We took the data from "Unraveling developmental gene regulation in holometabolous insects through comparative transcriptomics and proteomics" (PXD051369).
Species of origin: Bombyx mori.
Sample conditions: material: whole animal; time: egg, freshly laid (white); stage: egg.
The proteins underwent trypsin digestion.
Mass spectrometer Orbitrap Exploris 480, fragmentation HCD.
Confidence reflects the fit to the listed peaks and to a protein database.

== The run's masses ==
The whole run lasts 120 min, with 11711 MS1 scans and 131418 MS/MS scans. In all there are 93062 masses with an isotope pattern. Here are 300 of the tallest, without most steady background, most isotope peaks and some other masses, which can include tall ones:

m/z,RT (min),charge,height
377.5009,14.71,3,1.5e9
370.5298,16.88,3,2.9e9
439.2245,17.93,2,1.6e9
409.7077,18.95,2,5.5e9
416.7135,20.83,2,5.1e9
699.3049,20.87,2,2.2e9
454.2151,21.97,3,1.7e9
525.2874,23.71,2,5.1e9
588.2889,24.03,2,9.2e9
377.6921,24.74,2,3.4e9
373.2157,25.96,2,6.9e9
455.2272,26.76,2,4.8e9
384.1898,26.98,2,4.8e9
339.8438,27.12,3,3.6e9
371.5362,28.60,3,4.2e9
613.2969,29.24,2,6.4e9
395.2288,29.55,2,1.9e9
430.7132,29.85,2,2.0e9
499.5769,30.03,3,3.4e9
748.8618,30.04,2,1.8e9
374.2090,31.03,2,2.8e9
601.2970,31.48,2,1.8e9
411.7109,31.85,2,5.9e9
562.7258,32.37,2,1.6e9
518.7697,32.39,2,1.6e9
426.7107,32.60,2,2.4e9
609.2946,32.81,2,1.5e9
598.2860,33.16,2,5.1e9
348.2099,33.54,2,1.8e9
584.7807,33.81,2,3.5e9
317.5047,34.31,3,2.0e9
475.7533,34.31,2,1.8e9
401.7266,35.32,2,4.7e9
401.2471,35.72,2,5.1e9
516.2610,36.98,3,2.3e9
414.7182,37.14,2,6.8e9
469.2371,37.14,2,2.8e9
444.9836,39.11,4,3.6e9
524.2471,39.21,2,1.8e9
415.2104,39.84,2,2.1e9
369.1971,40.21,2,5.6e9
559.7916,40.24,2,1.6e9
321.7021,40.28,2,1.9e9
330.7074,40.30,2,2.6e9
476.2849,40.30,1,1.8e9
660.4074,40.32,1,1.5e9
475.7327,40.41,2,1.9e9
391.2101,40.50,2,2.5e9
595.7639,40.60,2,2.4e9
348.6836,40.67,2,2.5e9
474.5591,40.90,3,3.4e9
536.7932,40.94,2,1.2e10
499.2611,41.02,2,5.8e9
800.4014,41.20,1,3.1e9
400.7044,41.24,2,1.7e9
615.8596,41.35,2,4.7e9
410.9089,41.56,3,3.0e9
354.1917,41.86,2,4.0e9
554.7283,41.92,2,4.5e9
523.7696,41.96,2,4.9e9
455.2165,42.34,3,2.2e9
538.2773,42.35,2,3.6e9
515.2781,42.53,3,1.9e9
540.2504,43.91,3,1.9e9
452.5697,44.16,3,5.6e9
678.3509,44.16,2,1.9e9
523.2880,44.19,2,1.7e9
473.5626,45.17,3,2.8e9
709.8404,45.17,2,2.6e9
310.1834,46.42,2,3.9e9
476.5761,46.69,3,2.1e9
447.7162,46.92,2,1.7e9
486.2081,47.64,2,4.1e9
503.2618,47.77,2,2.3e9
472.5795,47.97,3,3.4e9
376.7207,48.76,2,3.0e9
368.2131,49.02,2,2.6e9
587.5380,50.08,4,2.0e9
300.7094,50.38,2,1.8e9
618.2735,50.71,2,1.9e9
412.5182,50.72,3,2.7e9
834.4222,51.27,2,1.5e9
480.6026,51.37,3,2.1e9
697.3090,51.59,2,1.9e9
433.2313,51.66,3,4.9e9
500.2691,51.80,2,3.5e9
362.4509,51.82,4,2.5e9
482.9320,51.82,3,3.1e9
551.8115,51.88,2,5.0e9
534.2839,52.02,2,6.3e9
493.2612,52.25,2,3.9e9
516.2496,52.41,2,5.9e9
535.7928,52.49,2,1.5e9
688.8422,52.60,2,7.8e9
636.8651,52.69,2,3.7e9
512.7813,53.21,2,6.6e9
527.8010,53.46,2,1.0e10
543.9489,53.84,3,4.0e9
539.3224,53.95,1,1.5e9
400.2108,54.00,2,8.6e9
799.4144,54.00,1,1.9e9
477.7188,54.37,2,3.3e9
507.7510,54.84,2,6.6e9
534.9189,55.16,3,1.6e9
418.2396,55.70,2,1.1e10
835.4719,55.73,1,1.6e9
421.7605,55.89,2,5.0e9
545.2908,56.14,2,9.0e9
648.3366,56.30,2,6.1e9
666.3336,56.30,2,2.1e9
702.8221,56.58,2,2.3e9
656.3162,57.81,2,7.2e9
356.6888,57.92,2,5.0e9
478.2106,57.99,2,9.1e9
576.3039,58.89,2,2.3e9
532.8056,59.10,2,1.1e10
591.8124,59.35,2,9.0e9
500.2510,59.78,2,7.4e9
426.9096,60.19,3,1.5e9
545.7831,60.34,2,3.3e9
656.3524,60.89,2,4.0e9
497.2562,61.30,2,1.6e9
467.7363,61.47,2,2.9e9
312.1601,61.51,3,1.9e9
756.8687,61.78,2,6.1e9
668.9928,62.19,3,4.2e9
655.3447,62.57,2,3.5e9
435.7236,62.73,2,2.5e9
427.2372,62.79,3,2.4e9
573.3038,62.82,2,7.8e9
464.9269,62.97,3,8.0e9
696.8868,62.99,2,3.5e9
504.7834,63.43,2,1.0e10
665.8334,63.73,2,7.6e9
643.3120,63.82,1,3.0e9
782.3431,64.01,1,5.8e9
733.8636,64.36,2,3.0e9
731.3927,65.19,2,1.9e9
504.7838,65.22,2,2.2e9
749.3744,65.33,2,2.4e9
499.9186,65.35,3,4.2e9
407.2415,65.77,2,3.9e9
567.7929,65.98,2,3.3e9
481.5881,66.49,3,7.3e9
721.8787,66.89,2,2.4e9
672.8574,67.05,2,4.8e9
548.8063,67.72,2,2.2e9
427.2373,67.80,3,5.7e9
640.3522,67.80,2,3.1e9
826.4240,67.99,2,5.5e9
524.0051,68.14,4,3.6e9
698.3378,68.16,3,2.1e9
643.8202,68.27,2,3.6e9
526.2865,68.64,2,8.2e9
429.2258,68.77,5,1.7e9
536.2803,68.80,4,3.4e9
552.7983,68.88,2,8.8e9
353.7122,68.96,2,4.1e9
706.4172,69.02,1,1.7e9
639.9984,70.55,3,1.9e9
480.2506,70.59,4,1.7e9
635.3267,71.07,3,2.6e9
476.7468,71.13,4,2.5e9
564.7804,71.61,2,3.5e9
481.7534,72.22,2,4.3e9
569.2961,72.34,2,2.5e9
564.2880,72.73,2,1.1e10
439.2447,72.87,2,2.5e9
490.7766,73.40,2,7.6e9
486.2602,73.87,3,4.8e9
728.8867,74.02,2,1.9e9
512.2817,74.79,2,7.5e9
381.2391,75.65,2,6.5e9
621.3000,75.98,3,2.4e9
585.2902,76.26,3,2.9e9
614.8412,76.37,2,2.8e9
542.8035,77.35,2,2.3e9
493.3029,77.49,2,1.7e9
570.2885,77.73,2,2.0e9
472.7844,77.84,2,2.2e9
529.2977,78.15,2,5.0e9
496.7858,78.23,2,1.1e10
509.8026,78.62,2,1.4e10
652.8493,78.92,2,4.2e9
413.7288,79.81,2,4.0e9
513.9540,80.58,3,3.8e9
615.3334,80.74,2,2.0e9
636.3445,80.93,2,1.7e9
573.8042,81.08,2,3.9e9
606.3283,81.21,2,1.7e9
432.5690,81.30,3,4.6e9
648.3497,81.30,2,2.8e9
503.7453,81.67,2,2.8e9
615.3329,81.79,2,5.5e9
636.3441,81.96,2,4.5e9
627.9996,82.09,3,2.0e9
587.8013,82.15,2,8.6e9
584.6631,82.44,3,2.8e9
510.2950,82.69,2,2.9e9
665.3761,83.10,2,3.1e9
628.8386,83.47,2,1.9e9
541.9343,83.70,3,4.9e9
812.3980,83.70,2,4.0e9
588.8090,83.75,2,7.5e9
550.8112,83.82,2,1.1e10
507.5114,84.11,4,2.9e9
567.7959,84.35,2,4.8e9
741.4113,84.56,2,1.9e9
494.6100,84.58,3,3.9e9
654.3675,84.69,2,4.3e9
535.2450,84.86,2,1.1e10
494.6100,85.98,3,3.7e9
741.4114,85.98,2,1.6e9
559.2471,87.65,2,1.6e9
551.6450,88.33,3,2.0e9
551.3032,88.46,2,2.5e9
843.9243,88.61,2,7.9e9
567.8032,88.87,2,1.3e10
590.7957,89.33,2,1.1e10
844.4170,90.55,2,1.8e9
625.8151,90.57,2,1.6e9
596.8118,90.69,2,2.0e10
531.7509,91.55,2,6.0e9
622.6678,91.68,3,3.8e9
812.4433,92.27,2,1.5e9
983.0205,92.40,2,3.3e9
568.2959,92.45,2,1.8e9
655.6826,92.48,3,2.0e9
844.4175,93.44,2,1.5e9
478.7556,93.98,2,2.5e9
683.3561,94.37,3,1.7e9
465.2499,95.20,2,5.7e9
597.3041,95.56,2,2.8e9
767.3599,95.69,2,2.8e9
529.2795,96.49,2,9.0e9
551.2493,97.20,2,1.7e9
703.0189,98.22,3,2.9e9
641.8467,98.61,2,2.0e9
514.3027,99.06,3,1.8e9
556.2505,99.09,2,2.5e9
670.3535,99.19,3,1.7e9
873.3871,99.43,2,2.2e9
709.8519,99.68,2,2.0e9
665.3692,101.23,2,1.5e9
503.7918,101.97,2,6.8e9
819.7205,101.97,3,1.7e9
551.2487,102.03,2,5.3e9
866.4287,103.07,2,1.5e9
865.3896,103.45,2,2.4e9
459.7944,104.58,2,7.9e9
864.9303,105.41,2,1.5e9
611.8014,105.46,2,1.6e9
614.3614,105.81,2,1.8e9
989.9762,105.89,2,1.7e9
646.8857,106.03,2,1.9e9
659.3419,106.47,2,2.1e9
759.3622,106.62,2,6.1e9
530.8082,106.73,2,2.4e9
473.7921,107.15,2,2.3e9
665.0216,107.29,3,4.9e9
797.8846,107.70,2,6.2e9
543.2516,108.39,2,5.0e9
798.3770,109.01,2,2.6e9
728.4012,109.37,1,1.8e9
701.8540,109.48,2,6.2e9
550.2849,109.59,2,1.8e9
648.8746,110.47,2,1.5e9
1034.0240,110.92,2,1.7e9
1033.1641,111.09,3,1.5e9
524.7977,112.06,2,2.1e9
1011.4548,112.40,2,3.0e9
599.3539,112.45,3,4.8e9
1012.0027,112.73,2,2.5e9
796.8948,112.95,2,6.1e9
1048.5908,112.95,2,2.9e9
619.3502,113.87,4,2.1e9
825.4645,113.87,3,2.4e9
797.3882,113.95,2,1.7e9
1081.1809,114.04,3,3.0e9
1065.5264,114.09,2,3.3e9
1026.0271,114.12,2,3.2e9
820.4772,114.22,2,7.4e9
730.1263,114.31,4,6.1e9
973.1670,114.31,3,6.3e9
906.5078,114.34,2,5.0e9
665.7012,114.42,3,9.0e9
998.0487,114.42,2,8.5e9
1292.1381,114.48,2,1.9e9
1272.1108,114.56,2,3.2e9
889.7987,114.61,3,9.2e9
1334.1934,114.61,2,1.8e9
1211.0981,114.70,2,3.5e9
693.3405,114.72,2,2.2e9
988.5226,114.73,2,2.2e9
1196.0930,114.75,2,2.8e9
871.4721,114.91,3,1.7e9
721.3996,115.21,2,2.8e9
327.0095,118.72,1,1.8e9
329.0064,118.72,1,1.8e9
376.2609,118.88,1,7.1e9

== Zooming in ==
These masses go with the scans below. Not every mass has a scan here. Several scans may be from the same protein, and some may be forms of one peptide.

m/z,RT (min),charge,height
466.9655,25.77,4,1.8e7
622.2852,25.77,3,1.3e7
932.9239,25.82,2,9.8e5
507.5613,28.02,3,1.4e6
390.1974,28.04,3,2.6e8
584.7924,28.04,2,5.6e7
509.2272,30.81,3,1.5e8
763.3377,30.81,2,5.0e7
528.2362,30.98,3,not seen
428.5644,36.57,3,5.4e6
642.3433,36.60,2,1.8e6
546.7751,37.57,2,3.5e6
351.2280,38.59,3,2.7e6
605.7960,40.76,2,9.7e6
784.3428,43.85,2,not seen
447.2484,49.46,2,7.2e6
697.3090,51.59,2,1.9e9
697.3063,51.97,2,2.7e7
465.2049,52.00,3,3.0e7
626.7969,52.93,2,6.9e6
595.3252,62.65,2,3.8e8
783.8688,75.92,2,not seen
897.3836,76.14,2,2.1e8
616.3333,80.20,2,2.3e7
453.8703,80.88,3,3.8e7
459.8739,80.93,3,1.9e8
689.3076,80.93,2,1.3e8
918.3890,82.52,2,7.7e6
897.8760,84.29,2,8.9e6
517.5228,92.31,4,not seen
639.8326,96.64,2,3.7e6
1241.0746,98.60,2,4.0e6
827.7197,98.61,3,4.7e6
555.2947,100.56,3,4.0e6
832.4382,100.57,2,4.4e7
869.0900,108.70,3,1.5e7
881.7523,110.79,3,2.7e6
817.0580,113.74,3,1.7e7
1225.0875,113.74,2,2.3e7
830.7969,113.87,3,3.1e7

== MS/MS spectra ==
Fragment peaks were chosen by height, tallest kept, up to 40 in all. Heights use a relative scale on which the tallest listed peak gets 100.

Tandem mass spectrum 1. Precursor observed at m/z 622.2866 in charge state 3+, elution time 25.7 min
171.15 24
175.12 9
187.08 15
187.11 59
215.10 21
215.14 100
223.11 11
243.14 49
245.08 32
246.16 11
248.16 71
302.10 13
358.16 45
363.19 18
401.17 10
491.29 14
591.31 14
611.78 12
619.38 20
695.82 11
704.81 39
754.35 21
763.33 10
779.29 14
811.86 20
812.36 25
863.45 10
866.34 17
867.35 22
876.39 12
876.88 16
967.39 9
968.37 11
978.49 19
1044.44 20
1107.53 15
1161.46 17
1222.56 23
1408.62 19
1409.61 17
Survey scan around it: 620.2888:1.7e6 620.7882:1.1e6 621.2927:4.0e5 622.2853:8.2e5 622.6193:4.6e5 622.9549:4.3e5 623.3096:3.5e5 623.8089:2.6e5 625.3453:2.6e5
Labelled peaks: 248.16 (y2 +TK) | 363.19 (y3 +D) | 491.29 (y4 +K) | 619.38 (y5 +K) | 863.45 (y7 +ED) | 978.49 (y8 +D) | 1107.53 (y9 +E) | 1222.56 (y10 +D) | 611.78 (y10^2+) | 1408.62 (y12 +GE) | 704.81 (y12^2+) | 754.35 (y13^2+ +V) | 811.86 (y14^2+ +D) | 876.39 (y15^2+ +E) | 243.14 (b2 +IE) | 358.16 (b3 +D) | 695.82 (y12-18^2+) | 215.14 (a2) | 187.08 (int GE) | 187.11 (int DV-28) | 215.10 (int DV) | 245.08 (int ED) | 302.10 (int GED) | 401.17 (int EDVG) | 812.36 (y14^2+ isotope) | 876.88 (y15^2+ isotope)
Proposed sequence: IEDVGEDEDEDKKDTK, secure, 99%

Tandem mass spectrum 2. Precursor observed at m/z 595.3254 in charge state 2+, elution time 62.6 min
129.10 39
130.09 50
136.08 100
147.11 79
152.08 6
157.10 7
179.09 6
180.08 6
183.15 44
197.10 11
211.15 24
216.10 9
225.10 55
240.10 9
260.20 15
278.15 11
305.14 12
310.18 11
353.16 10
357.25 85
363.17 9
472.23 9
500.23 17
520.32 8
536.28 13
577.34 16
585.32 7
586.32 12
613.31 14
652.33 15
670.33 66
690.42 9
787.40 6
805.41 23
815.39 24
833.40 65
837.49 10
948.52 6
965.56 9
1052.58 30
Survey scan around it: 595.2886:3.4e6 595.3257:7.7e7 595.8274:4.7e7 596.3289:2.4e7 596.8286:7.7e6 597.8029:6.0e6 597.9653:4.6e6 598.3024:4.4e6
Labelled peaks: 147.11 (y1 +K) | 260.20 (y2 +I) | 357.25 (y3 +P) | 520.32 (y4 +Y) | 577.34 (y5 +G) | 690.42 (y6 +I) | 837.49 (y7 +F) | 965.56 (y8 +Q) | 1052.58 (y9 +S) | 225.10 (b2 +HS) | 353.16 (b3 +Q) | 500.23 (b4 +F) | 613.31 (b5 +I) | 670.33 (b6 +G) | 833.40 (b7 +Y) | 129.10 (y1-18) | 130.09 (y1-17) | 948.52 (y8-17) | 652.33 (b6-18) | 815.39 (b7-18) | 197.10 (a2) | 472.23 (a4) | 585.32 (a5) | 805.41 (a7) | 586.32 (p-18^2+) | 183.15 (int PI-28) | 211.15 (int PI) | 216.10 (int SQ) | 363.17 (int SQF) | 136.08 (Y immonium)
Proposed sequence: HSQFIGYPIK, secure, 99%

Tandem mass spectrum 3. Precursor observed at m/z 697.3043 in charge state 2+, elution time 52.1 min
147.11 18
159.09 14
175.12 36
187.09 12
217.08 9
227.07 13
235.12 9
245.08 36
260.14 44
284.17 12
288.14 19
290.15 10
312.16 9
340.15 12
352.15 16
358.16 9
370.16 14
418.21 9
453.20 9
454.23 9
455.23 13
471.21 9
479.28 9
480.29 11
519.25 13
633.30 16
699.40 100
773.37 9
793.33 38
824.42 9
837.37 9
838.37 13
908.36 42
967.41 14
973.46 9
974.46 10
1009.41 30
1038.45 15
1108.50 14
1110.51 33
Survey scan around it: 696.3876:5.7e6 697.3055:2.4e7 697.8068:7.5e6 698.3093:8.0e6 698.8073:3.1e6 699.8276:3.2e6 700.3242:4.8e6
Labelled peaks: 147.11 (y1 +K) | 284.17 (y2 +H) | 245.08 (b2 +ED) | 358.16 (b3 +L) | 227.07 (b2-18) | 340.15 (b3-18) | 217.08 (a2)
Proposed sequence: EDLAEFM[Oxidation]EEHK, probable, 90%

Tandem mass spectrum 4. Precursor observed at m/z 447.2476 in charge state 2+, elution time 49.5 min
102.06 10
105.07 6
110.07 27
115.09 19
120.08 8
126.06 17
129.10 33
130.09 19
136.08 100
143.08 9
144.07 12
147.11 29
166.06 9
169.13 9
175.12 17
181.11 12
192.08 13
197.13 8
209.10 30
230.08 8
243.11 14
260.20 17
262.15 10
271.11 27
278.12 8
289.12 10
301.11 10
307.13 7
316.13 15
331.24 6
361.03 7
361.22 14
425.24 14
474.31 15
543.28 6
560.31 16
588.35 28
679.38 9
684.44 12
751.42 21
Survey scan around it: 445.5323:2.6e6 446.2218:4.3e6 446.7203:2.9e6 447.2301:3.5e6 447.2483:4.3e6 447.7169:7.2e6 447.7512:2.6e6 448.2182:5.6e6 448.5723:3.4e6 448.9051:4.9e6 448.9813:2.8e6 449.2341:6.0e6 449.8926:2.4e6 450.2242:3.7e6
Labelled peaks: 175.12 (y1 +R) | 262.15 (y2 +S) | 361.22 (y3 +V) | 474.31 (y4 +L) | 588.35 (y5 +N) | 751.42 (y6 +Y) | 143.08 (b2 +AA) | 115.09 (a2) | 136.08 (Y immonium)
Proposed sequence: AAYNLVSR, secure, 99%

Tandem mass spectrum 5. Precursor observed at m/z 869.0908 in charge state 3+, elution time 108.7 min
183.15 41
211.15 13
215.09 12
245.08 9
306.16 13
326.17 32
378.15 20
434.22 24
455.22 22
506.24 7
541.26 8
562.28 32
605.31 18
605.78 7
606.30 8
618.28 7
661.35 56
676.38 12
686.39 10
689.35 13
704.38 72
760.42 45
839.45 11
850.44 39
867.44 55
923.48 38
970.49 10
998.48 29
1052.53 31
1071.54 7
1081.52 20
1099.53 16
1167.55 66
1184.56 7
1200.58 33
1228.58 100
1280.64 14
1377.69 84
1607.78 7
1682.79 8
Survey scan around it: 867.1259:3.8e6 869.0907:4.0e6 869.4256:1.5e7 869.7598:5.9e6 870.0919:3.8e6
Labelled peaks: 306.16 (y2 +MR) | 434.22 (y3 +Q) | 562.28 (y4 +Q) | 661.35 (y5 +V) | 760.42 (y6 +V) | 923.48 (y7 +Y) | 1052.53 (y8 +E) | 1167.55 (y9 +D) | 1280.64 (y10 +I) | 1377.69 (y11 +P) | 689.35 (y11^2+) | 1607.78 (y13 +TE) | 506.24 (b4) | 605.31 (b5 +V) | 704.38 (b6 +V) | 867.44 (b7 +Y) | 998.48 (b8 +M) | 1099.53 (b9 +T) | 1228.58 (b10 +E) | 1682.79 (b14) | 1081.52 (b9-18) | 541.26 (b9-18^2+) | 605.78 (b10-18^2+) | 676.38 (a6) | 839.45 (a7) | 970.49 (a8) | 1071.54 (a9) | 1200.58 (a10) | 183.15 (int PI-28) | 211.15 (int PI) | 245.08 (int DE) | 326.17 (int PID) | 455.22 (int EPID) | 618.28 (int PIDEY)
Proposed sequence: RGYEVVYMTEPIDEYVVQQMR, secure, 99%

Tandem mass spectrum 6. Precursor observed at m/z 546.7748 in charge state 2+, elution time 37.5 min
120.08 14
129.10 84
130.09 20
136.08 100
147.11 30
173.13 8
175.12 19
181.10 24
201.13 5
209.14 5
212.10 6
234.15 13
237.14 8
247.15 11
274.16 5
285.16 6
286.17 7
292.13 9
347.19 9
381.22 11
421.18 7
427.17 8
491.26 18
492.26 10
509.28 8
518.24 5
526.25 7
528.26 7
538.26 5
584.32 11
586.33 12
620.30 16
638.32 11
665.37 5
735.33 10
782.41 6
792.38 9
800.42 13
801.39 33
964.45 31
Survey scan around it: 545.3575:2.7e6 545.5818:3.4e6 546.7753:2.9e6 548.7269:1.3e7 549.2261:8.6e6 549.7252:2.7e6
Labelled peaks: 147.11 (y1 +K) | 234.15 (y2 +S) | 381.22 (y3 +F) | 509.28 (y4 +Q) | 638.32 (y5 +E) | 801.39 (y6 +Y) | 964.45 (y7 +Y) | 129.10 (y1-18) | 130.09 (y1-17) | 491.26 (y4-18) | 620.30 (y5-18) | 274.16 (b2-18) | 538.26 (p-17^2+) | 421.18 (int YEQ) | 120.08 (F immonium) | 136.08 (Y immonium)
Proposed sequence: KYYEQFSK, secure, 99%

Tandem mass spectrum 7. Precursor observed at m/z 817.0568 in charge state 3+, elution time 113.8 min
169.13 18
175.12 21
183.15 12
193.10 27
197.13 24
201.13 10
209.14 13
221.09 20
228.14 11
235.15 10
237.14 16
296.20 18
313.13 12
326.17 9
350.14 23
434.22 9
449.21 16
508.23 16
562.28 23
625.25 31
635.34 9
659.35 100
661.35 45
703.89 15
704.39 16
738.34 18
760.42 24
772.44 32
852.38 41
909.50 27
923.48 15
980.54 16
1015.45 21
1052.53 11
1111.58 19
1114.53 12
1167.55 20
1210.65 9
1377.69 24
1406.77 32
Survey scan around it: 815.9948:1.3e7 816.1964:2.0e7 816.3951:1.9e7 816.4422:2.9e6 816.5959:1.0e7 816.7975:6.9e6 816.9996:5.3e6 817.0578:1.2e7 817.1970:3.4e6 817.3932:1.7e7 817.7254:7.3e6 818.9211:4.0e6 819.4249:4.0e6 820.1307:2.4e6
Against scan 5, this peptide measures about 156.10 Da lighter. Shared peaks include that scan's y3, y4, y5, y6, y7, y8, y9 and y11. Moved by the same mass: that scan's b4 to 350.14 (b3 here), b5 to 449.21 (b4 here).
Labelled peaks: 175.12 (y1 +R) | 434.22 (y3 +QM) | 562.28 (y4 +Q) | 661.35 (y5 +V) | 760.42 (y6 +V) | 923.48 (y7 +Y) | 1052.53 (y8 +E) | 1167.55 (y9 +D) | 1377.69 (y11 +PI) | 221.09 (b2 +GY) | 350.14 (b3 +E) | 449.21 (b4 +V) | 193.10 (a2) | 326.17 (int PID)
Proposed sequence: GYEVVYMTEPIDEYVVQQMR, secure, 99%

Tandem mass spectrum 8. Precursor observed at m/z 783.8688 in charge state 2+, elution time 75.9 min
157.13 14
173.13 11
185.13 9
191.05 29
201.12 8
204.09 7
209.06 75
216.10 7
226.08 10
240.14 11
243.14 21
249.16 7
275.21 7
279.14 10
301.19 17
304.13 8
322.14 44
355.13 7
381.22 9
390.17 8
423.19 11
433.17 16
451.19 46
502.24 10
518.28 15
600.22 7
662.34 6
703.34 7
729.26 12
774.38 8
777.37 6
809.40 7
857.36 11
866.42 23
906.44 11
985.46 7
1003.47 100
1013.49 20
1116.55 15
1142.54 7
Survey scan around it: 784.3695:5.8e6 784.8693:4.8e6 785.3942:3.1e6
Labelled peaks: 275.21 (y2 +KK) | 662.34 (y5 +EEE) | 777.37 (y6 +D) | 1003.47 (y8 +PE) | 502.24 (y8^2+) | 1116.55 (y9 +L) | 209.06 (b2 +E[Cation:Na]G) | 322.14 (b3 +L) | 451.19 (b4 +E) | 985.46 (y8-18) | 191.05 (b2-18) | 304.13 (b3-18) | 433.17 (b4-18) | 423.19 (a4) | 243.14 (int LE) | 600.22 (int PEDEE) | 729.26 (int PEDEEE)
Proposed sequence: EGLELPEDEEEKK plus a sodium ion in place of a proton (+21.982 Da), site not determined, probable, 90%

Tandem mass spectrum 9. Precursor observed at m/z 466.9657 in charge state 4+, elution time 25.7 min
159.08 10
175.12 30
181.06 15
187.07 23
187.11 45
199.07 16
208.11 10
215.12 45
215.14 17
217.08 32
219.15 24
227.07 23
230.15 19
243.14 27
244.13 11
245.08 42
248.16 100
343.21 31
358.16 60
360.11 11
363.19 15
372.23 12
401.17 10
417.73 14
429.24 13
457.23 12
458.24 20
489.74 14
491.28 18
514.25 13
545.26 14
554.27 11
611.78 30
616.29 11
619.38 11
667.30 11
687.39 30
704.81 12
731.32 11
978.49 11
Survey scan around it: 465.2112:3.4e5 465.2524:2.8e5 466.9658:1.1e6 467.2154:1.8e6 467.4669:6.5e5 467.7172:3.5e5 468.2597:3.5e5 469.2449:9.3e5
The same neutral mass as scan 1, at another charge and at about the same time. The peaks in common include that scan's b3, y2, y3, y4, y5, y8, y10^2+ and y12^2+.
Labelled peaks: 248.16 (y2 +TK) | 363.19 (y3 +D) | 491.28 (y4 +K) | 619.38 (y5 +K) | 978.49 (y8 +DED) | 489.74 (y8^2+) | 611.78 (y10^2+ +DE) | 704.81 (y12^2+ +GE) | 243.14 (b2 +IE) | 358.16 (b3 +D) | 457.23 (b4 +V) | 514.25 (b5 +G) | 230.15 (y2-18) | 545.26 (y9-18^2+) | 667.30 (y11-18^2+) | 215.14 (a2) | 159.08 (int GE-28) | 187.07 (int GE) | 199.07 (int DT-18) | 217.08 (int DT) | 227.07 (int ED-18) | 245.08 (int ED) | 360.11 (int DED) | 372.23 (int DKK) | 401.17 (int EDVG)
Proposed sequence: IEDVGEDEDEDKKDTK, secure, 99%

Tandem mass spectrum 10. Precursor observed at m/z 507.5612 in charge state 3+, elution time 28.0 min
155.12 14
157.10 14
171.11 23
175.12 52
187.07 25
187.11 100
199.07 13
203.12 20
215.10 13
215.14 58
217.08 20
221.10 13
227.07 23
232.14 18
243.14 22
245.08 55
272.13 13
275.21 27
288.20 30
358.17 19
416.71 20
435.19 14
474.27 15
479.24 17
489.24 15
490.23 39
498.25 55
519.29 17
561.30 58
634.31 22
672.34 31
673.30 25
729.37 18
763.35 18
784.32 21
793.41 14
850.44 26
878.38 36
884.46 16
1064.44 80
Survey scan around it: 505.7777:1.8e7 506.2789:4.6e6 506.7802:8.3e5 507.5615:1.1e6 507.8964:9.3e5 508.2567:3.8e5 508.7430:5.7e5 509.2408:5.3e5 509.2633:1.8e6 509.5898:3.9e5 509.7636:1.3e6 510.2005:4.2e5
Relative to scan 9, this peptide measures about 344.17 Da lighter. The peaks in common include that scan's b2 and b3. Moved by the same mass: that scan's y5 to 275.21 (y2 here), y8 to 634.31 (y5 here).
Labelled peaks: 275.21 (y2 +KK) | 519.29 (y4 +ED) | 634.31 (y5 +D) | 763.35 (y6 +E) | 878.38 (y7 +D) | 1064.44 (y9 +GE) | 243.14 (b2 +IE) | 358.17 (b3 +D) | 187.11 (y3-17^2+) | 215.14 (a2) | 272.13 (int DVG)
Proposed sequence: IEDVGEDEDEDKK, secure, 99%

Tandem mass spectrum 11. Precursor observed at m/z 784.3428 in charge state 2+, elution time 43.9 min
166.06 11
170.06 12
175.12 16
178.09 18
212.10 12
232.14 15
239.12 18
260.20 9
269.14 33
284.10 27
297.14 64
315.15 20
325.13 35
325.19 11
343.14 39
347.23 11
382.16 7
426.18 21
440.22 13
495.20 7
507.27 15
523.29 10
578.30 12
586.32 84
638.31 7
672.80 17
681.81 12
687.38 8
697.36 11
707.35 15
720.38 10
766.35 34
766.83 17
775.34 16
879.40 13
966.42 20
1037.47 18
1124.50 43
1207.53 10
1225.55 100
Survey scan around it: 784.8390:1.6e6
Labelled peaks: 260.20 (y2 +LK) | 347.23 (y3 +S) | 507.27 (y4 +C[Carbamidomethyl]) | 578.30 (y5 +A) | 707.35 (y6 +E) | 879.40 (y8 +GD) | 966.42 (y9 +S) | 1037.47 (y10 +A) | 1124.50 (y11 +S) | 1225.55 (y12 +T) | 681.81 (y13^2+ +H) | 343.14 (b2 +[Acetyl]-YH) | 1207.53 (y12-18) | 672.80 (y13-18^2+) | 325.13 (b2-18) | 426.18 (b3-18) | 178.09 (a1) | 315.15 (a2) | 775.34 (p-18^2+) | 239.12 (int HT)
Proposed sequence: [Acetyl]-YHTSASGDEAC[Carbamidomethyl]SLK, probable, 85%

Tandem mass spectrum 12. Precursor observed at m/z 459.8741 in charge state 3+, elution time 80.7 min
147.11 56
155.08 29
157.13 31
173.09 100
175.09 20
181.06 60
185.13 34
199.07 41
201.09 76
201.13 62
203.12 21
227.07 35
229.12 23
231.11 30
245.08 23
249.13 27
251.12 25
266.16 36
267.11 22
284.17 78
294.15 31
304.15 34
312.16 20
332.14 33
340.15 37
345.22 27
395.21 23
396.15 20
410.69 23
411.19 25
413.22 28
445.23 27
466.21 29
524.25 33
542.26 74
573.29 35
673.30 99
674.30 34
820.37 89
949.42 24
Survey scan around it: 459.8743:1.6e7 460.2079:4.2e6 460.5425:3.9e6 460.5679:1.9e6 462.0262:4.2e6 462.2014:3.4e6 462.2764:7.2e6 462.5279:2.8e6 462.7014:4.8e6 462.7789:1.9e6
Against scan 3, the neutral mass is about 15.99 Da lighter. The peaks in common include that scan's b2, y1 and y2.
Labelled peaks: 147.11 (y1 +K) | 284.17 (y2 +H) | 413.22 (y3 +E) | 542.26 (y4 +E) | 673.30 (y5 +M) | 820.37 (y6 +F) | 410.69 (y6^2+) | 949.42 (y7 +E) | 245.08 (b2 +ED) | 266.16 (y2-18) | 395.21 (y3-18) | 524.25 (y4-18) | 466.21 (y7-18^2+) | 227.07 (b2-18) | 340.15 (b3-18) | 411.19 (b4-18) | 157.13 (int LA-28) | 173.09 (int AE-28) | 185.13 (int LA) | 201.09 (int AE) | 201.13 (int DL-28) | 229.12 (int DL) | 267.11 (int EH) | 396.15 (int EEH)
Proposed sequence: EDLAEFMEEHK, secure, 99%

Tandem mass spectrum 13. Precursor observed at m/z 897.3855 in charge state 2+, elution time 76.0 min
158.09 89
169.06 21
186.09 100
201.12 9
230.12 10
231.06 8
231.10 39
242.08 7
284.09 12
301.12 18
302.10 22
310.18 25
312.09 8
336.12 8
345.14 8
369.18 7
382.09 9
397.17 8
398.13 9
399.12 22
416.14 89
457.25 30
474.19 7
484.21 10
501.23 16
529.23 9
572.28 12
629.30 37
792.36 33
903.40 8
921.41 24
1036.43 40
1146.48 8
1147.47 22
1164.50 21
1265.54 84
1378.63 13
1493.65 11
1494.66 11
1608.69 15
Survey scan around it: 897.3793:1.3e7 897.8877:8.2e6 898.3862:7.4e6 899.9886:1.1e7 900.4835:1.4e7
Labelled peaks: 310.18 (y2 +YK) | 457.25 (y3 +F) | 572.28 (y4 +D) | 629.30 (y5 +G) | 792.36 (y6 +Y) | 921.41 (y7 +E) | 1036.43 (y8 +D) | 1164.50 (y9 +Q) | 1265.54 (y10 +T) | 1378.63 (y11 +I) | 1493.65 (y12 +D) | 1608.69 (y13 +D) | 186.09 (b2 +NA) | 301.12 (b3 +D) | 416.14 (b4 +D) | 529.23 (b5 +I) | 903.40 (y7-18) | 1146.48 (y9-18) | 169.06 (b2-17) | 284.09 (b3-17) | 398.13 (b4-18) | 399.12 (b4-17) | 1147.47 (b10-18) | 158.09 (a2) | 501.23 (a5) | 230.12 (int TQ) | 231.06 (int DD) | 302.10 (int ADD) | 336.12 (int YGD) | 345.14 (int TQD) | 474.19 (int TQDE) | 1494.66 (y12 isotope)
Proposed sequence: NADDITQDEYGDFYK, secure, 99%

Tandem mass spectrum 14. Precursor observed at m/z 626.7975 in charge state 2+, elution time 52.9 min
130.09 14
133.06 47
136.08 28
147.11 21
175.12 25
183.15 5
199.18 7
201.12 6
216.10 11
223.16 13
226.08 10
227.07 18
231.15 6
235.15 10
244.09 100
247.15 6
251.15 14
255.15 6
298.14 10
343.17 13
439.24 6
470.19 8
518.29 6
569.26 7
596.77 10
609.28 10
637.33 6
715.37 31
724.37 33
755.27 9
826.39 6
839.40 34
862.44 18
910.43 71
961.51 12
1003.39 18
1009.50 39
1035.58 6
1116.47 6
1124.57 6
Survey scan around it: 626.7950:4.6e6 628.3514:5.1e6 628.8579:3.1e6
Labelled peaks: 175.12 (y1 +R) | 637.33 (y5) | 724.37 (y6 +S) | 839.40 (y7 +N[Deamidated]) | 910.43 (y8 +A) | 1009.50 (y9 +V) | 244.09 (b2 +DQ) | 343.17 (b3 +V) | 226.08 (b2-18) | 227.07 (b2-17) | 216.10 (a2) | 247.15 (int FV)
Proposed sequence: DQVAN[Deamidated]SSFVER, secure, 99%

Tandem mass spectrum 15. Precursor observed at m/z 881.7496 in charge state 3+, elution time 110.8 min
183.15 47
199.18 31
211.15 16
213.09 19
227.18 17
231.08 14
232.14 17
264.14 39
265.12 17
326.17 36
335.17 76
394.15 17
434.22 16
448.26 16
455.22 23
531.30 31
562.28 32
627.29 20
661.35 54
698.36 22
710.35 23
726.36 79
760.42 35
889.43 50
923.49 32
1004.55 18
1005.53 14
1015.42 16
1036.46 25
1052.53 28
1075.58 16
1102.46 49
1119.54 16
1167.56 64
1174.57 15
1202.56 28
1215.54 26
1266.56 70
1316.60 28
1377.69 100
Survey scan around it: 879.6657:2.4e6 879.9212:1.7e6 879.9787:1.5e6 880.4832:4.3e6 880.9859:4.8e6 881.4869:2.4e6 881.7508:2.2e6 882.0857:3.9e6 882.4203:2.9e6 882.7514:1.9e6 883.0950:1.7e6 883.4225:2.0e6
Relative to scan 5, this peptide measures about 37.98 Da heavier. Recurring here: that scan's y3, y4, y5, y6, y7, y8, y9 and y11. Moved by the same mass: that scan's b8 to 1036.46, b10 to 1266.56.
Labelled peaks: 434.22 (y3 +QMR) | 562.28 (y4 +Q) | 661.35 (y5 +V) | 760.42 (y6 +V) | 923.49 (y7 +Y) | 1052.53 (y8 +E) | 1167.56 (y9 +D) | 1377.69 (y11 +PI) | 627.29 (b5) | 726.36 (b6 +V) | 889.43 (b7 +Y) | 1036.46 (b8 +M[Oxidation]) | 1266.56 (b10 +TE) | 1202.56 (b10-64) | 698.36 (a6) | 183.15 (int PI-28) | 211.15 (int PI) | 326.17 (int PID) | 455.22 (int EPID)
Proposed sequence: RGYEVVYM[Oxidation]TEPIDEYVVQQMR, carrying a sodium ion in place of a proton (+21.982 Da) at an undetermined site, probable, 90%

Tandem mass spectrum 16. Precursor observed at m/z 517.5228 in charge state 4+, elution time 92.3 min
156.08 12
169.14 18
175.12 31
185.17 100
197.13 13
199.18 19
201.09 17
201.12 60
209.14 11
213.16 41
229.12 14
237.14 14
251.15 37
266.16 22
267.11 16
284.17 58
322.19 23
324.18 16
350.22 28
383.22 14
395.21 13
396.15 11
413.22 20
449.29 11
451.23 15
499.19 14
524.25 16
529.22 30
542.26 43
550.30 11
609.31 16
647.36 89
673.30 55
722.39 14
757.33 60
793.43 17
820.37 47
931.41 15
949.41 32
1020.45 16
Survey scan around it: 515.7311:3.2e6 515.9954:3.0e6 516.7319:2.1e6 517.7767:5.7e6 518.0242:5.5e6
Relative to scan 12, this peptide measures about 689.46 Da heavier. The peaks in common include scan 12's y2, y3, y4, y5, y6 and y7.
Labelled peaks: 284.17 (y2 +HK) | 413.22 (y3 +E) | 542.26 (y4 +E) | 673.30 (y5 +M) | 820.37 (y6 +F) | 949.41 (y7 +E) | 1020.45 (y8 +A) | 213.16 (b2 +IV) | 266.16 (y2-18) | 395.21 (y3-18) | 524.25 (y4-18) | 931.41 (y7-18) | 185.17 (a2) | 201.09 (int AE) | 201.12 (int DL-28) | 209.14 (int HV-28) | 229.12 (int DL) | 237.14 (int HV) | 251.15 (int LH) | 267.11 (int EH) | 350.22 (int VLH) | 396.15 (int EEH) | 449.29 (int VLHV)
Proposed sequence: IVLHVKEDLAEFMEEHK, secure, 99%

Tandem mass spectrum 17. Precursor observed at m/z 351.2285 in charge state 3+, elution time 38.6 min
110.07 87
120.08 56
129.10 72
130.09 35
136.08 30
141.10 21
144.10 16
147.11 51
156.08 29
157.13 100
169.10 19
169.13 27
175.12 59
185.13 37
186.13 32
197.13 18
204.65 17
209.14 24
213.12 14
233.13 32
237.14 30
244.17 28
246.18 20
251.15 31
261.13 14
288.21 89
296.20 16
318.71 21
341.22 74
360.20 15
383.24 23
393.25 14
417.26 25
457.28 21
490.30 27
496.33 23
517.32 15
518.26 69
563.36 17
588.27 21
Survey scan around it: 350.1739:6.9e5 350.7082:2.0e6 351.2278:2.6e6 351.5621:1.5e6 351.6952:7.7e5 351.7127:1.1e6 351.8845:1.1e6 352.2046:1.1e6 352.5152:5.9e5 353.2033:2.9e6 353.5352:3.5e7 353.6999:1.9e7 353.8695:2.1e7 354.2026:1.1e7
Labelled peaks: 147.11 (y1 +K) | 246.18 (y2 +V) | 383.24 (y3 +H) | 496.33 (y4 +L) | 457.28 (b4) | 129.10 (y1-18) | 130.09 (y1-17) | 110.07 (H immonium)
Proposed sequence: GTK[Carbamidomethyl]IVLHVK, favoured, 65%; or [Carbamidomethyl]-GTKIVLHVK, outside chance, 5%

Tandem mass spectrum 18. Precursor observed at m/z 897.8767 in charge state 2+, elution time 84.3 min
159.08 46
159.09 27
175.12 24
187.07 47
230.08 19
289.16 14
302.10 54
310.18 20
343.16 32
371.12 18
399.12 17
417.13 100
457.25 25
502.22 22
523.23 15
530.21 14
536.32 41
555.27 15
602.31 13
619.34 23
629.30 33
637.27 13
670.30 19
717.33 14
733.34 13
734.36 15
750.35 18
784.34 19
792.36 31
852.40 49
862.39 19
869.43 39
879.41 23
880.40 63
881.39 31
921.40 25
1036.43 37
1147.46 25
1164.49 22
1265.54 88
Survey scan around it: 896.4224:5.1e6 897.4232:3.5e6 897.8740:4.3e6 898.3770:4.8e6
Against scan 13, this peptide measures about 0.98 Da heavier. Shared peaks include scan 13's y2, y3, y5, y6, y7, y8, y9 and y10. Shifted by that mass: that scan's b2 to 187.07, b3 to 302.10, b4 to 417.13, b5 to 530.21.
Labelled peaks: 310.18 (y2 +YK) | 457.25 (y3 +F) | 629.30 (y5 +GD) | 792.36 (y6 +Y) | 921.40 (y7 +E) | 1036.43 (y8 +D) | 1164.49 (y9 +Q) | 1265.54 (y10 +T) | 187.07 (b2 +N[Deamidated]A) | 302.10 (b3 +D) | 417.13 (b4 +D) | 530.21 (b5 +I) | 1147.46 (y9-17) | 399.12 (b4-18) | 159.08 (a2) | 502.22 (a5)
Proposed sequence: N[Deamidated]ADDITQDEYGDFYK, secure, 98%

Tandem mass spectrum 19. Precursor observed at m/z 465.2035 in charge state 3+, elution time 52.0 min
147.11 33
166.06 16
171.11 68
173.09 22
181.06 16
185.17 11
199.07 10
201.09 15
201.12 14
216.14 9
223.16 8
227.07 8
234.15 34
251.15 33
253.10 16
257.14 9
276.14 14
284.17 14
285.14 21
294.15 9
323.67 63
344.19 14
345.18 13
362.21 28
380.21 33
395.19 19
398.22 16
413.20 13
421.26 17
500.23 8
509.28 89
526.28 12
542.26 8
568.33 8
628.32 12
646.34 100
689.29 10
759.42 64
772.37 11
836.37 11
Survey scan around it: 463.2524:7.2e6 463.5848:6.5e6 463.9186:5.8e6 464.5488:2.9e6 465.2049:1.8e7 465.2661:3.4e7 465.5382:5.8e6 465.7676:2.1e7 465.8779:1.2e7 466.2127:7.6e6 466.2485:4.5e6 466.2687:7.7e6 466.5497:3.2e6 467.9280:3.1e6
Relative to scan 12, the neutral mass is about 15.99 Da heavier. The peaks in common include that scan's y1, y2 and y4. Moved by the same mass: that scan's y5 to 689.29, y6 to 836.37.
Labelled peaks: 147.11 (y1 +K) | 284.17 (y2 +H) | 542.26 (y4 +EE) | 689.29 (y5 +M[Oxidation]) | 836.37 (y6 +F) | 772.37 (y6-64) | 227.07 (b2-18)
Proposed sequence: EDLAEFM[Oxidation]EEHK, probable, 90%

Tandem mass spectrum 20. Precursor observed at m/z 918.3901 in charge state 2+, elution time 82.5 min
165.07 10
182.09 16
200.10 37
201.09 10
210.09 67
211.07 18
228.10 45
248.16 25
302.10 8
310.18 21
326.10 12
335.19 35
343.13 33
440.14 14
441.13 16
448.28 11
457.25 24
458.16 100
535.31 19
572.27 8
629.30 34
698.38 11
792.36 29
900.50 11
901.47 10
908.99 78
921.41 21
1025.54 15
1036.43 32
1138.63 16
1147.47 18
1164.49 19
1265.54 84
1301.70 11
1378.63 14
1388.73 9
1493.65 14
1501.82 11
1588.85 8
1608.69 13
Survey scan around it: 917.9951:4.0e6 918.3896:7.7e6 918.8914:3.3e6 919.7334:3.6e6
Labelled peaks: nothing assigned
Proposed sequence: no peptide assigned

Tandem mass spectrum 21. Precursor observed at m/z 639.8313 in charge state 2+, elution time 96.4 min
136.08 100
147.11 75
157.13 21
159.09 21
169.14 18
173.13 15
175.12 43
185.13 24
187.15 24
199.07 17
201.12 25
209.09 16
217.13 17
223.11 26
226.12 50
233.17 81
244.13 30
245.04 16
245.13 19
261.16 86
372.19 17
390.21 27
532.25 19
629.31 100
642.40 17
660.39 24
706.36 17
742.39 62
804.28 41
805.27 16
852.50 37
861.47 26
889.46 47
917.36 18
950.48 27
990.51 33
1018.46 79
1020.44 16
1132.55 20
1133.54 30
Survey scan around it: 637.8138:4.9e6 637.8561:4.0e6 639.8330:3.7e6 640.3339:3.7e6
Labelled peaks: 147.11 (y1 +K) | 261.16 (y2 +N) | 629.31 (b5) | 742.39 (b6 +L) | 889.46 (b7 +F) | 1132.55 (b9 +EN) | 244.13 (y2-17) | 372.19 (y3-18) | 861.47 (a7)
Proposed sequence: [Acetyl]-RAPFDLFENK, favoured, 70%

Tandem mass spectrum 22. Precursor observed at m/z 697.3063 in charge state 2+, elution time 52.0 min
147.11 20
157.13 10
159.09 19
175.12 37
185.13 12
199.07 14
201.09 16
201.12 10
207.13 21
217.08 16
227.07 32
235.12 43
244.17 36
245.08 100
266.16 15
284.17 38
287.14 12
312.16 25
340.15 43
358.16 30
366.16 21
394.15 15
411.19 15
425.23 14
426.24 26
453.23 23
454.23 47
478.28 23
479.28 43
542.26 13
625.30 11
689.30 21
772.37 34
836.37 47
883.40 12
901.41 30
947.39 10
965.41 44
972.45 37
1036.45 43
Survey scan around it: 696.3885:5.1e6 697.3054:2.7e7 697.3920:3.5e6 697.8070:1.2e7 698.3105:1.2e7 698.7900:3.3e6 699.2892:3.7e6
Same precursor as scan 3 and at about the same time. The peaks in common include that scan's b2, b3, y1 and y2.
Labelled peaks: 147.11 (y1 +K) | 284.17 (y2 +H) | 542.26 (y4 +EE) | 689.30 (y5 +M[Oxidation]) | 836.37 (y6 +F) | 965.41 (y7 +E) | 1036.45 (y8 +A) | 245.08 (b2 +ED) | 358.16 (b3 +L) | 266.16 (y2-18) | 625.30 (y5-64) | 772.37 (y6-64) | 901.41 (y7-64) | 947.39 (y7-18) | 972.45 (y8-64) | 227.07 (b2-18) | 340.15 (b3-18) | 411.19 (b4-18) | 217.08 (a2) | 157.13 (int LA-28) | 185.13 (int LA) | 201.09 (int AE)
Proposed sequence: EDLAEFM[Oxidation]EEHK, secure, 99%

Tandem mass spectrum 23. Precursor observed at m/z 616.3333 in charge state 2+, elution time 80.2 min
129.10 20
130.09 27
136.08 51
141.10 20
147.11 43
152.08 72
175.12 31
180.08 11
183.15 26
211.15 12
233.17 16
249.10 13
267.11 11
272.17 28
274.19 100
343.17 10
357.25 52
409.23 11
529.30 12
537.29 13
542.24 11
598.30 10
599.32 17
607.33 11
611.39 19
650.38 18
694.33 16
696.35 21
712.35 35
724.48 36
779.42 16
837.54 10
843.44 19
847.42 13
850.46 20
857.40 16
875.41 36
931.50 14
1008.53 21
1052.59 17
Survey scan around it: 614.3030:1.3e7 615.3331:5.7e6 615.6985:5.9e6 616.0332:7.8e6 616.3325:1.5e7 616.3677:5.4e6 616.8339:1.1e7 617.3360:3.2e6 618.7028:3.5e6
Against scan 2, this peptide measures about 42.02 Da heavier. Recurring here: scan 2's y1, y3 and y9. Shifted by that mass: scan 2's b2 to 267.11, b4 to 542.24, b6 to 712.35, b7 to 875.41.
Labelled peaks: 147.11 (y1 +K) | 357.25 (y3 +PI) | 1052.59 (y9) | 180.08 (b1 +[Acetyl]-H) | 267.11 (b2 +S) | 542.24 (b4 +QF) | 712.35 (b6 +IG) | 875.41 (b7 +Y) | 129.10 (y1-18) | 130.09 (y1-17) | 249.10 (b2-18) | 694.33 (b6-18) | 857.40 (b7-18) | 152.08 (a1) | 847.42 (a7) | 607.33 (p-18^2+) | 183.15 (int PI-28) | 211.15 (int PI) | 136.08 (Y immonium)
Proposed sequence: [Acetyl]-HSQFIGYPIK, favoured, 75%

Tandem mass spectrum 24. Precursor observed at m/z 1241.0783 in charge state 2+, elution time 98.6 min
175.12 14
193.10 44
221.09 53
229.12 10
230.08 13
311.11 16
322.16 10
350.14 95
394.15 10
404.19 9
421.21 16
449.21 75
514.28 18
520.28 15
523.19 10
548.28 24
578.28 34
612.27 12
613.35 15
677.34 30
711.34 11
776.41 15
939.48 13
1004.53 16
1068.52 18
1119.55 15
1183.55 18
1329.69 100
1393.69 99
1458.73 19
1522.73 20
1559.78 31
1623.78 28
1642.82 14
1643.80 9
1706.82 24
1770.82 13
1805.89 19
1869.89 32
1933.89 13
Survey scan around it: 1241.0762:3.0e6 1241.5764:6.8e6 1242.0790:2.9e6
Relative to scan 7, the neutral mass is about 31.99 Da heavier. Shared peaks include that scan's b2, b3, b4 and y1.
Labelled peaks: 175.12 (y1 +R) | 322.16 (y2 +M[Oxidation]) | 578.28 (y4 +QQ) | 677.34 (y5 +V) | 776.41 (y6 +V) | 939.48 (y7 +Y) | 1068.52 (y8 +E) | 1183.55 (y9 +D) | 1393.69 (y11 +PI) | 1522.73 (y12 +E) | 1623.78 (y13 +T) | 1770.82 (y14 +M[Oxidation]) | 1933.89 (y15 +Y) | 221.09 (b2 +GY) | 350.14 (b3 +E) | 449.21 (b4 +V) | 548.28 (b5 +V) | 711.34 (b6 +Y) | 514.28 (y4-64) | 1004.53 (y8-64) | 1119.55 (y9-64) | 1329.69 (y11-64) | 1458.73 (y12-64) | 1559.78 (y13-64) | 1706.82 (y14-64) | 1869.89 (y15-64) | 193.10 (a2) | 421.21 (a4) | 520.28 (a5) | 229.12 (int EV) | 311.11 (int YM[Oxidation])
Proposed sequence: GYEVVYM[Oxidation]TEPIDEYVVQQM[Oxidation]R, secure, 99%

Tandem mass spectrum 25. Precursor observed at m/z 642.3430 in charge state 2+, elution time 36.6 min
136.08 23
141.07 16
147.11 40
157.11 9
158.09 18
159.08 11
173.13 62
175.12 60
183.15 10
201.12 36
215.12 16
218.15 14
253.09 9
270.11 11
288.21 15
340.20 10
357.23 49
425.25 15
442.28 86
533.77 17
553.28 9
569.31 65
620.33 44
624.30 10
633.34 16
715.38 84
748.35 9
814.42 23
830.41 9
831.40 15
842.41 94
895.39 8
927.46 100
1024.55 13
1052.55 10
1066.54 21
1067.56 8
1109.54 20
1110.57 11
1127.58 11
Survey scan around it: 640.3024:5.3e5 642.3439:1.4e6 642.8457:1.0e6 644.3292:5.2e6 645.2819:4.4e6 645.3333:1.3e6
Labelled peaks: 175.12 (y1 +R) | 442.28 (y4 +PLG) | 715.38 (y7 +SGE) | 830.41 (y8 +D) | 927.46 (y9 +P) | 201.12 (b2 +TV) | 357.23 (b3 +R) | 569.31 (b5 +PD) | 842.41 (b8 +SGE) | 1052.55 (b10 +PL) | 157.11 (y1-18) | 158.09 (y1-17) | 215.12 (y2-17) | 425.25 (y4-17) | 1066.54 (y10-17) | 533.77 (y10-17^2+) | 340.20 (b3-17) | 173.13 (a2) | 1024.55 (a10) | 633.34 (p-18^2+)
Proposed sequence: TVRPDSGEPLGR, secure, 99%

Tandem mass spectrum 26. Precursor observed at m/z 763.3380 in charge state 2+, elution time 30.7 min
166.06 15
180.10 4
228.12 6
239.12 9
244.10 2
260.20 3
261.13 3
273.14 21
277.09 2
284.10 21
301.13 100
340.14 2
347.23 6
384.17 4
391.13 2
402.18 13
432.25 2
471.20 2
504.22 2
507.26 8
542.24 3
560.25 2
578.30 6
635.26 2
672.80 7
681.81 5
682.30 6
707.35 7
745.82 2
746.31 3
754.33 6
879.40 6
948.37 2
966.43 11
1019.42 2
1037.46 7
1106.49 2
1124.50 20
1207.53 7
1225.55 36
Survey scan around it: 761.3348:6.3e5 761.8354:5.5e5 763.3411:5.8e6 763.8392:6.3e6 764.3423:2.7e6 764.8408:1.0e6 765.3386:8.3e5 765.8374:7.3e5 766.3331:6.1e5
Compared with scan 11, the neutral mass is about 42.01 Da lighter. Recurring here: that scan's y5, y6, y8, y9, y10, y11, y12 and y13^2+. Moved by the same mass: scan 11's b2 to 301.13.
Labelled peaks: 260.20 (y2 +LK) | 347.23 (y3 +S) | 507.26 (y4 +C[Carbamidomethyl]) | 578.30 (y5 +A) | 707.35 (y6 +E) | 879.40 (y8 +GD) | 966.43 (y9 +S) | 1037.46 (y10 +A) | 1124.50 (y11 +S) | 1225.55 (y12 +T) | 681.81 (y13^2+ +H) | 301.13 (b2 +YH) | 402.18 (b3 +T) | 560.25 (b5 +SA) | 948.37 (b9) | 1019.42 (b10 +A) | 1106.49 (y11-18) | 1207.53 (y12-18) | 672.80 (y13-18^2+) | 384.17 (b3-18) | 471.20 (b4-18) | 542.24 (b5-18) | 273.14 (a2) | 754.33 (p-18^2+) | 239.12 (int HT) | 682.30 (y13^2+ isotope)
Proposed sequence: YHTSASGDEAC[Carbamidomethyl]SLK, secure, 99%

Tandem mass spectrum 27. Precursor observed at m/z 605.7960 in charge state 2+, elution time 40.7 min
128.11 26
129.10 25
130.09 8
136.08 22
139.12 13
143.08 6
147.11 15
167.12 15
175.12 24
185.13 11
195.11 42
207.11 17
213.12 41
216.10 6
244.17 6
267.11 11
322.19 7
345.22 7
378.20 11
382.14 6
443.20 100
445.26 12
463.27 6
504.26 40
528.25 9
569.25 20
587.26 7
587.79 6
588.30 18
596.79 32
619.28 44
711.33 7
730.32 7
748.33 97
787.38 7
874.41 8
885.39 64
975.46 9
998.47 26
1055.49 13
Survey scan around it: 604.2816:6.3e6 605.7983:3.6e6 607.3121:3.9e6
Labelled peaks: 175.12 (y1 +R) | 504.26 (y4 +SQN) | 619.28 (y5 +D) | 748.33 (y6 +E) | 885.39 (y7 +H) | 443.20 (y7^2+) | 998.47 (y8 +I) | 1055.49 (y9 +G) | 528.25 (y9^2+) | 213.12 (b2 +[Acetyl]-LG) | 463.27 (b4 +IH) | 730.32 (y6-18) | 195.11 (b2-18) | 445.26 (b4-18) | 128.11 (a1) | 185.13 (a2) | 596.79 (p-18^2+) | 216.10 (int SQ) | 267.11 (int HE) | 382.14 (int HED)
Proposed sequence: [Acetyl]-LGIHEDSQNR, probable, 90%

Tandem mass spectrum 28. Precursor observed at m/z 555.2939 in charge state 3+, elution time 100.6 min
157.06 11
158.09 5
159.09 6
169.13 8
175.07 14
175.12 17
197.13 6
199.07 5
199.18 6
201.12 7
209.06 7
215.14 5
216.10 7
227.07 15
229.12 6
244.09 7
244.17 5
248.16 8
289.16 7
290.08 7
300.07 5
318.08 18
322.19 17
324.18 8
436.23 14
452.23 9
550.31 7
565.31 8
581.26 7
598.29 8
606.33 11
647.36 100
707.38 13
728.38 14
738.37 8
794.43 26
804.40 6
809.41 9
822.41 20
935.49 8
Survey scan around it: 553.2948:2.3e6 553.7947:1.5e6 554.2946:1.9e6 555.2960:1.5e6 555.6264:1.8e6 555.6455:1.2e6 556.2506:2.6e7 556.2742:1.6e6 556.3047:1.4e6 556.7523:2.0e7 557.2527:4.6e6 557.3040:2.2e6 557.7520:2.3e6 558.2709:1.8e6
Labelled peaks: 248.16 (y2 +TK) | 436.23 (y4 +GM) | 606.33 (y6 +GI) | 707.38 (y7 +T) | 822.41 (y8 +D) | 935.49 (y9 +I) | 244.09 (b2 +NE) | 804.40 (y8-18) | 227.07 (b2-17) | 598.29 (b6-18) | 216.10 (a2)
Proposed sequence: NEGTLTIIDTGIGMTK, probable, 90%

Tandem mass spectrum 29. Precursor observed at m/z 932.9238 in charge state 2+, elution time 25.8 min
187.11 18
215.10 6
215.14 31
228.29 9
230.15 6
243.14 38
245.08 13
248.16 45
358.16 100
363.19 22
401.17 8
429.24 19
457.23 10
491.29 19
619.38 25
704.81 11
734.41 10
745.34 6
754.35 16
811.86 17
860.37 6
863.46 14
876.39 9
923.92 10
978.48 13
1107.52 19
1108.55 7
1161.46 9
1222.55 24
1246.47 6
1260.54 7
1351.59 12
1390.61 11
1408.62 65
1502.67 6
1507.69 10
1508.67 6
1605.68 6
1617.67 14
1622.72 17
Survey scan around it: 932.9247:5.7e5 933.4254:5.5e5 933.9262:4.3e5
Same neutral mass as scan 9, at another charge and at about the same time. The peaks in common include scan 9's b3, b4, y2, y3, y4, y5, y8 and y12^2+.
Labelled peaks: 248.16 (y2 +TK) | 363.19 (y3 +D) | 491.29 (y4 +K) | 619.38 (y5 +K) | 734.41 (y6 +D) | 863.46 (y7 +E) | 978.48 (y8 +D) | 1107.52 (y9 +E) | 1222.55 (y10 +D) | 1351.59 (y11 +E) | 1408.62 (y12 +G) | 704.81 (y12^2+) | 1507.69 (y13 +V) | 754.35 (y13^2+) | 1622.72 (y14 +D) | 811.86 (y14^2+) | 876.39 (y15^2+ +E) | 243.14 (b2 +IE) | 358.16 (b3 +D) | 457.23 (b4 +V) | 1246.47 (b11) | 1502.67 (b13 +KK) | 1617.67 (b14 +D) | 230.15 (y2-18) | 1390.61 (y12-18) | 745.34 (y13-18^2+) | 1605.68 (y14-17) | 215.14 (a2) | 429.24 (a4) | 923.92 (p-18^2+) | 187.11 (int DV-28) | 215.10 (int DV) | 245.08 (int ED) | 401.17 (int EDVG)
Proposed sequence: IEDVGEDEDEDKKDTK, secure, 99%

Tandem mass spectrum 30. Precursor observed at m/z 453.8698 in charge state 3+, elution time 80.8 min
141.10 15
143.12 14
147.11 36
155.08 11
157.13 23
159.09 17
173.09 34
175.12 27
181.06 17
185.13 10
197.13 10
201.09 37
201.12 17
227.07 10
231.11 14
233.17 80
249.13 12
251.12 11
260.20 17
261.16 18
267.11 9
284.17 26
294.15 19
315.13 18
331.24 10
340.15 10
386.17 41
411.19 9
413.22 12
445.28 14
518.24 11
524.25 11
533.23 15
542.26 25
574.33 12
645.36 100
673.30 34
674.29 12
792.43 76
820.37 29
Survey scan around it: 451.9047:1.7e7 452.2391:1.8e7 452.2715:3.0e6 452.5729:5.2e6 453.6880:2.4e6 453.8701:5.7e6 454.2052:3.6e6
Against scan 12, the neutral mass is about 18.01 Da lighter. Recurring here: that scan's y1, y2, y3, y4, y5 and y6. Moved by the same mass: scan 12's b2 to 227.07.
Labelled peaks: 147.11 (y1 +K) | 284.17 (y2 +H) | 413.22 (y3 +E) | 542.26 (y4 +E) | 673.30 (y5 +M) | 820.37 (y6 +F) | 227.07 (b2 +[Glu->pyro-Glu]-ED) | 340.15 (b3 +L) | 411.19 (b4 +A) | 524.25 (y4-18)
Proposed sequence: [Glu->pyro-Glu]-EDLAEFMEEHK, favoured, 70%

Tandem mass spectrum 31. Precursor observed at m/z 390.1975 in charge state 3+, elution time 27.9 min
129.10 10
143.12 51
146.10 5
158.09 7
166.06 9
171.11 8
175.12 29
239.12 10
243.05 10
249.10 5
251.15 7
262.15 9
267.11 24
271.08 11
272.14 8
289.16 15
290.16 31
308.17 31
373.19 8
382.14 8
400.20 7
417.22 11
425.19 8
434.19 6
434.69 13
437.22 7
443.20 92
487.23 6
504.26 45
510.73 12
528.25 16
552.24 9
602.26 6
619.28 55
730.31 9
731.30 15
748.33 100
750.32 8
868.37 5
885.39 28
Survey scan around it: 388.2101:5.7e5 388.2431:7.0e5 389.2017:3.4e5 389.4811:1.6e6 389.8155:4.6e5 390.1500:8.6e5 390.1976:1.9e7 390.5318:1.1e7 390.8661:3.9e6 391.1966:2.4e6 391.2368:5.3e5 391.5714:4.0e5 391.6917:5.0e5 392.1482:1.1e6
Relative to scan 27, this peptide measures about 42.01 Da lighter. Shared peaks include scan 27's y1, y4, y5, y6, y7, y7^2+ and y9^2+. Shifted by that mass: that scan's b2 to 171.11.
Labelled peaks: 175.12 (y1 +R) | 289.16 (y2 +N) | 417.22 (y3 +Q) | 504.26 (y4 +S) | 619.28 (y5 +D) | 748.33 (y6 +E) | 885.39 (y7 +H) | 443.20 (y7^2+) | 528.25 (y9^2+ +GI) | 171.11 (b2 +LG) | 158.09 (y1-17) | 272.14 (y2-17) | 400.20 (y3-17) | 487.23 (y4-17) | 602.26 (y5-17) | 730.31 (y6-18) | 731.30 (y6-17) | 868.37 (y7-17) | 434.19 (y7-18^2+) | 434.69 (y7-17^2+) | 143.12 (a2) | 239.12 (int HE-28) | 249.10 (int HE-18) | 251.15 (int IH) | 267.11 (int HE) | 308.17 (int GIH) | 382.14 (int HED) | 437.22 (int GIHE)
Proposed sequence: LGIHEDSQNR, secure, 99%

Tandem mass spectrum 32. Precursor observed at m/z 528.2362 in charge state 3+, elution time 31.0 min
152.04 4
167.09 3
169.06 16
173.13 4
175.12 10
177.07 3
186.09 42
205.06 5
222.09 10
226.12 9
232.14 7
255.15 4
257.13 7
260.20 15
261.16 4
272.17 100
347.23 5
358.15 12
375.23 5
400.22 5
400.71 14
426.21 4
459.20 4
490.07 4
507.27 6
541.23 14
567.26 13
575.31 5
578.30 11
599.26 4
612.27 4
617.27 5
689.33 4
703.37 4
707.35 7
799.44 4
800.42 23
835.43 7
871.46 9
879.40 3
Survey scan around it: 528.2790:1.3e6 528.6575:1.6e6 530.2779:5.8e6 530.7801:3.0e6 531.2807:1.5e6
Labelled peaks: 260.20 (y2 +LK) | 347.23 (y3 +S) | 507.27 (y4 +C[Carbamidomethyl]) | 578.30 (y5 +A) | 707.35 (y6 +E) | 879.40 (y8 +GD) | 358.15 (b2 +[Carbamidomethyl]-YH) | 459.20 (b3 +T) | 617.27 (b5 +SA) | 689.33 (y6-18) | 599.26 (b5-18)
Proposed sequence: [Carbamidomethyl]-YHTSASGDEAC[Carbamidomethyl]SLK, uncertain, 40%; or YH[Carbamidomethyl]TSASGDEAC[Carbamidomethyl]SLK, outside chance, 30%

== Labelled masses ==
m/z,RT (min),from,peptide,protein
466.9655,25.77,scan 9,IEDVGEDEDEDKKDTK,Hsp83
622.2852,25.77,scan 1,IEDVGEDEDEDKKDTK,Hsp83
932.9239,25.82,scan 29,IEDVGEDEDEDKKDTK,Hsp83
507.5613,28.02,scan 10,IEDVGEDEDEDKK,Hsp83
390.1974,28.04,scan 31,LGIHEDSQNR,Hsp83
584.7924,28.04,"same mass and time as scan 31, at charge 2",LGIHEDSQNR,Hsp83
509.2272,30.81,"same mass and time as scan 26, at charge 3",YHTSASGDEAC[Carbamidomethyl]SLK,Hsp83
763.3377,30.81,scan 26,YHTSASGDEAC[Carbamidomethyl]SLK,Hsp83
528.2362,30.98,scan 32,[Carbamidomethyl]-YHTSASGDEAC[Carbamidomethyl]SLK (only a guess),"Hsp83, if the peptide is right"
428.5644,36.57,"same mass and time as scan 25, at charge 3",TVRPDSGEPLGR,Hsp83
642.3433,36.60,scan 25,TVRPDSGEPLGR,Hsp83
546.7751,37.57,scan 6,KYYEQFSK,Hsp83
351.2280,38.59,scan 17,GTK[Carbamidomethyl]IVLHVK (uncertain),"Hsp83, if the peptide is right"
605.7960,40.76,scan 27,[Acetyl]-LGIHEDSQNR,Hsp83
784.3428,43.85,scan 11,[Acetyl]-YHTSASGDEAC[Carbamidomethyl]SLK,Hsp83
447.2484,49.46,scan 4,AAYNLVSR,ATP-dependent 6-phosphofructokinase (A0A8R2LUF1)
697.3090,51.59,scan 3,EDLAEFM[Oxidation]EEHK,Hsp83
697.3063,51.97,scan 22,EDLAEFM[Oxidation]EEHK,Hsp83
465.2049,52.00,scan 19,EDLAEFM[Oxidation]EEHK,Hsp83
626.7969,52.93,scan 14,DQVAN[Deamidated]SSFVER,Hsp83
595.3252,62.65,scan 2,HSQFIGYPIK,Hsp83
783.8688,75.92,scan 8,"EGLELPEDEEEKK and a sodium ion in place of a proton (+21.982 Da), position not fixed by the fragments",Hsp83
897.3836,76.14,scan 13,NADDITQDEYGDFYK,Hsp83
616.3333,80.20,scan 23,[Acetyl]-HSQFIGYPIK (uncertain),"Hsp83, if the peptide is right"
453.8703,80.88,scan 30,[Glu->pyro-Glu]-EDLAEFMEEHK (uncertain),"Hsp83, if the peptide is right"
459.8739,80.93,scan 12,EDLAEFMEEHK,Hsp83
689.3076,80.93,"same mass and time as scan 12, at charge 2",EDLAEFMEEHK,Hsp83
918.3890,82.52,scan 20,not assigned,-
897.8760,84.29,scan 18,N[Deamidated]ADDITQDEYGDFYK,Hsp83
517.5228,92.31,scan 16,IVLHVKEDLAEFMEEHK,Hsp83
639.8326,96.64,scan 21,[Acetyl]-RAPFDLFENK (uncertain),"Hsp83, if the peptide is right"
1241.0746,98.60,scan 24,GYEVVYM[Oxidation]TEPIDEYVVQQM[Oxidation]R,Hsp83
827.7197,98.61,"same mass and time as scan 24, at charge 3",GYEVVYM[Oxidation]TEPIDEYVVQQM[Oxidation]R,Hsp83
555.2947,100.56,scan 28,NEGTLTIIDTGIGMTK,Hsp83
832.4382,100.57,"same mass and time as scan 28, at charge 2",NEGTLTIIDTGIGMTK,Hsp83
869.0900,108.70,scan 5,RGYEVVYMTEPIDEYVVQQMR,Hsp83
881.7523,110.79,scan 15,"RGYEVVYM[Oxidation]TEPIDEYVVQQMR and a sodium ion in place of a proton (+21.982 Da), position not fixed by the fragments",Hsp83
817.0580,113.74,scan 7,GYEVVYMTEPIDEYVVQQMR,Hsp83
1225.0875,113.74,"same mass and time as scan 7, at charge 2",GYEVVYMTEPIDEYVVQQMR,Hsp83
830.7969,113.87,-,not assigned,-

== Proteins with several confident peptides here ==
- Scans 1, 2, 3, 5, 6, 7, 8, 9, 10, 11, 12, 13, 14, 15, 16, 18, 19, 22, 24, 25, 26, 27, 28, 29 and 31: 15 peptides of Heat shock protein 83 (Hsp83, Q9BLC5). These scans cover residues 80-95, 166-177, 181-197, 205-214, 244-259, 285-299, 421-428, 432-441, 450-463, 485-495, 499-519 and 532-544 of its 716 residues. Scans 17, 21, 23, 30 and 32 may belong here too.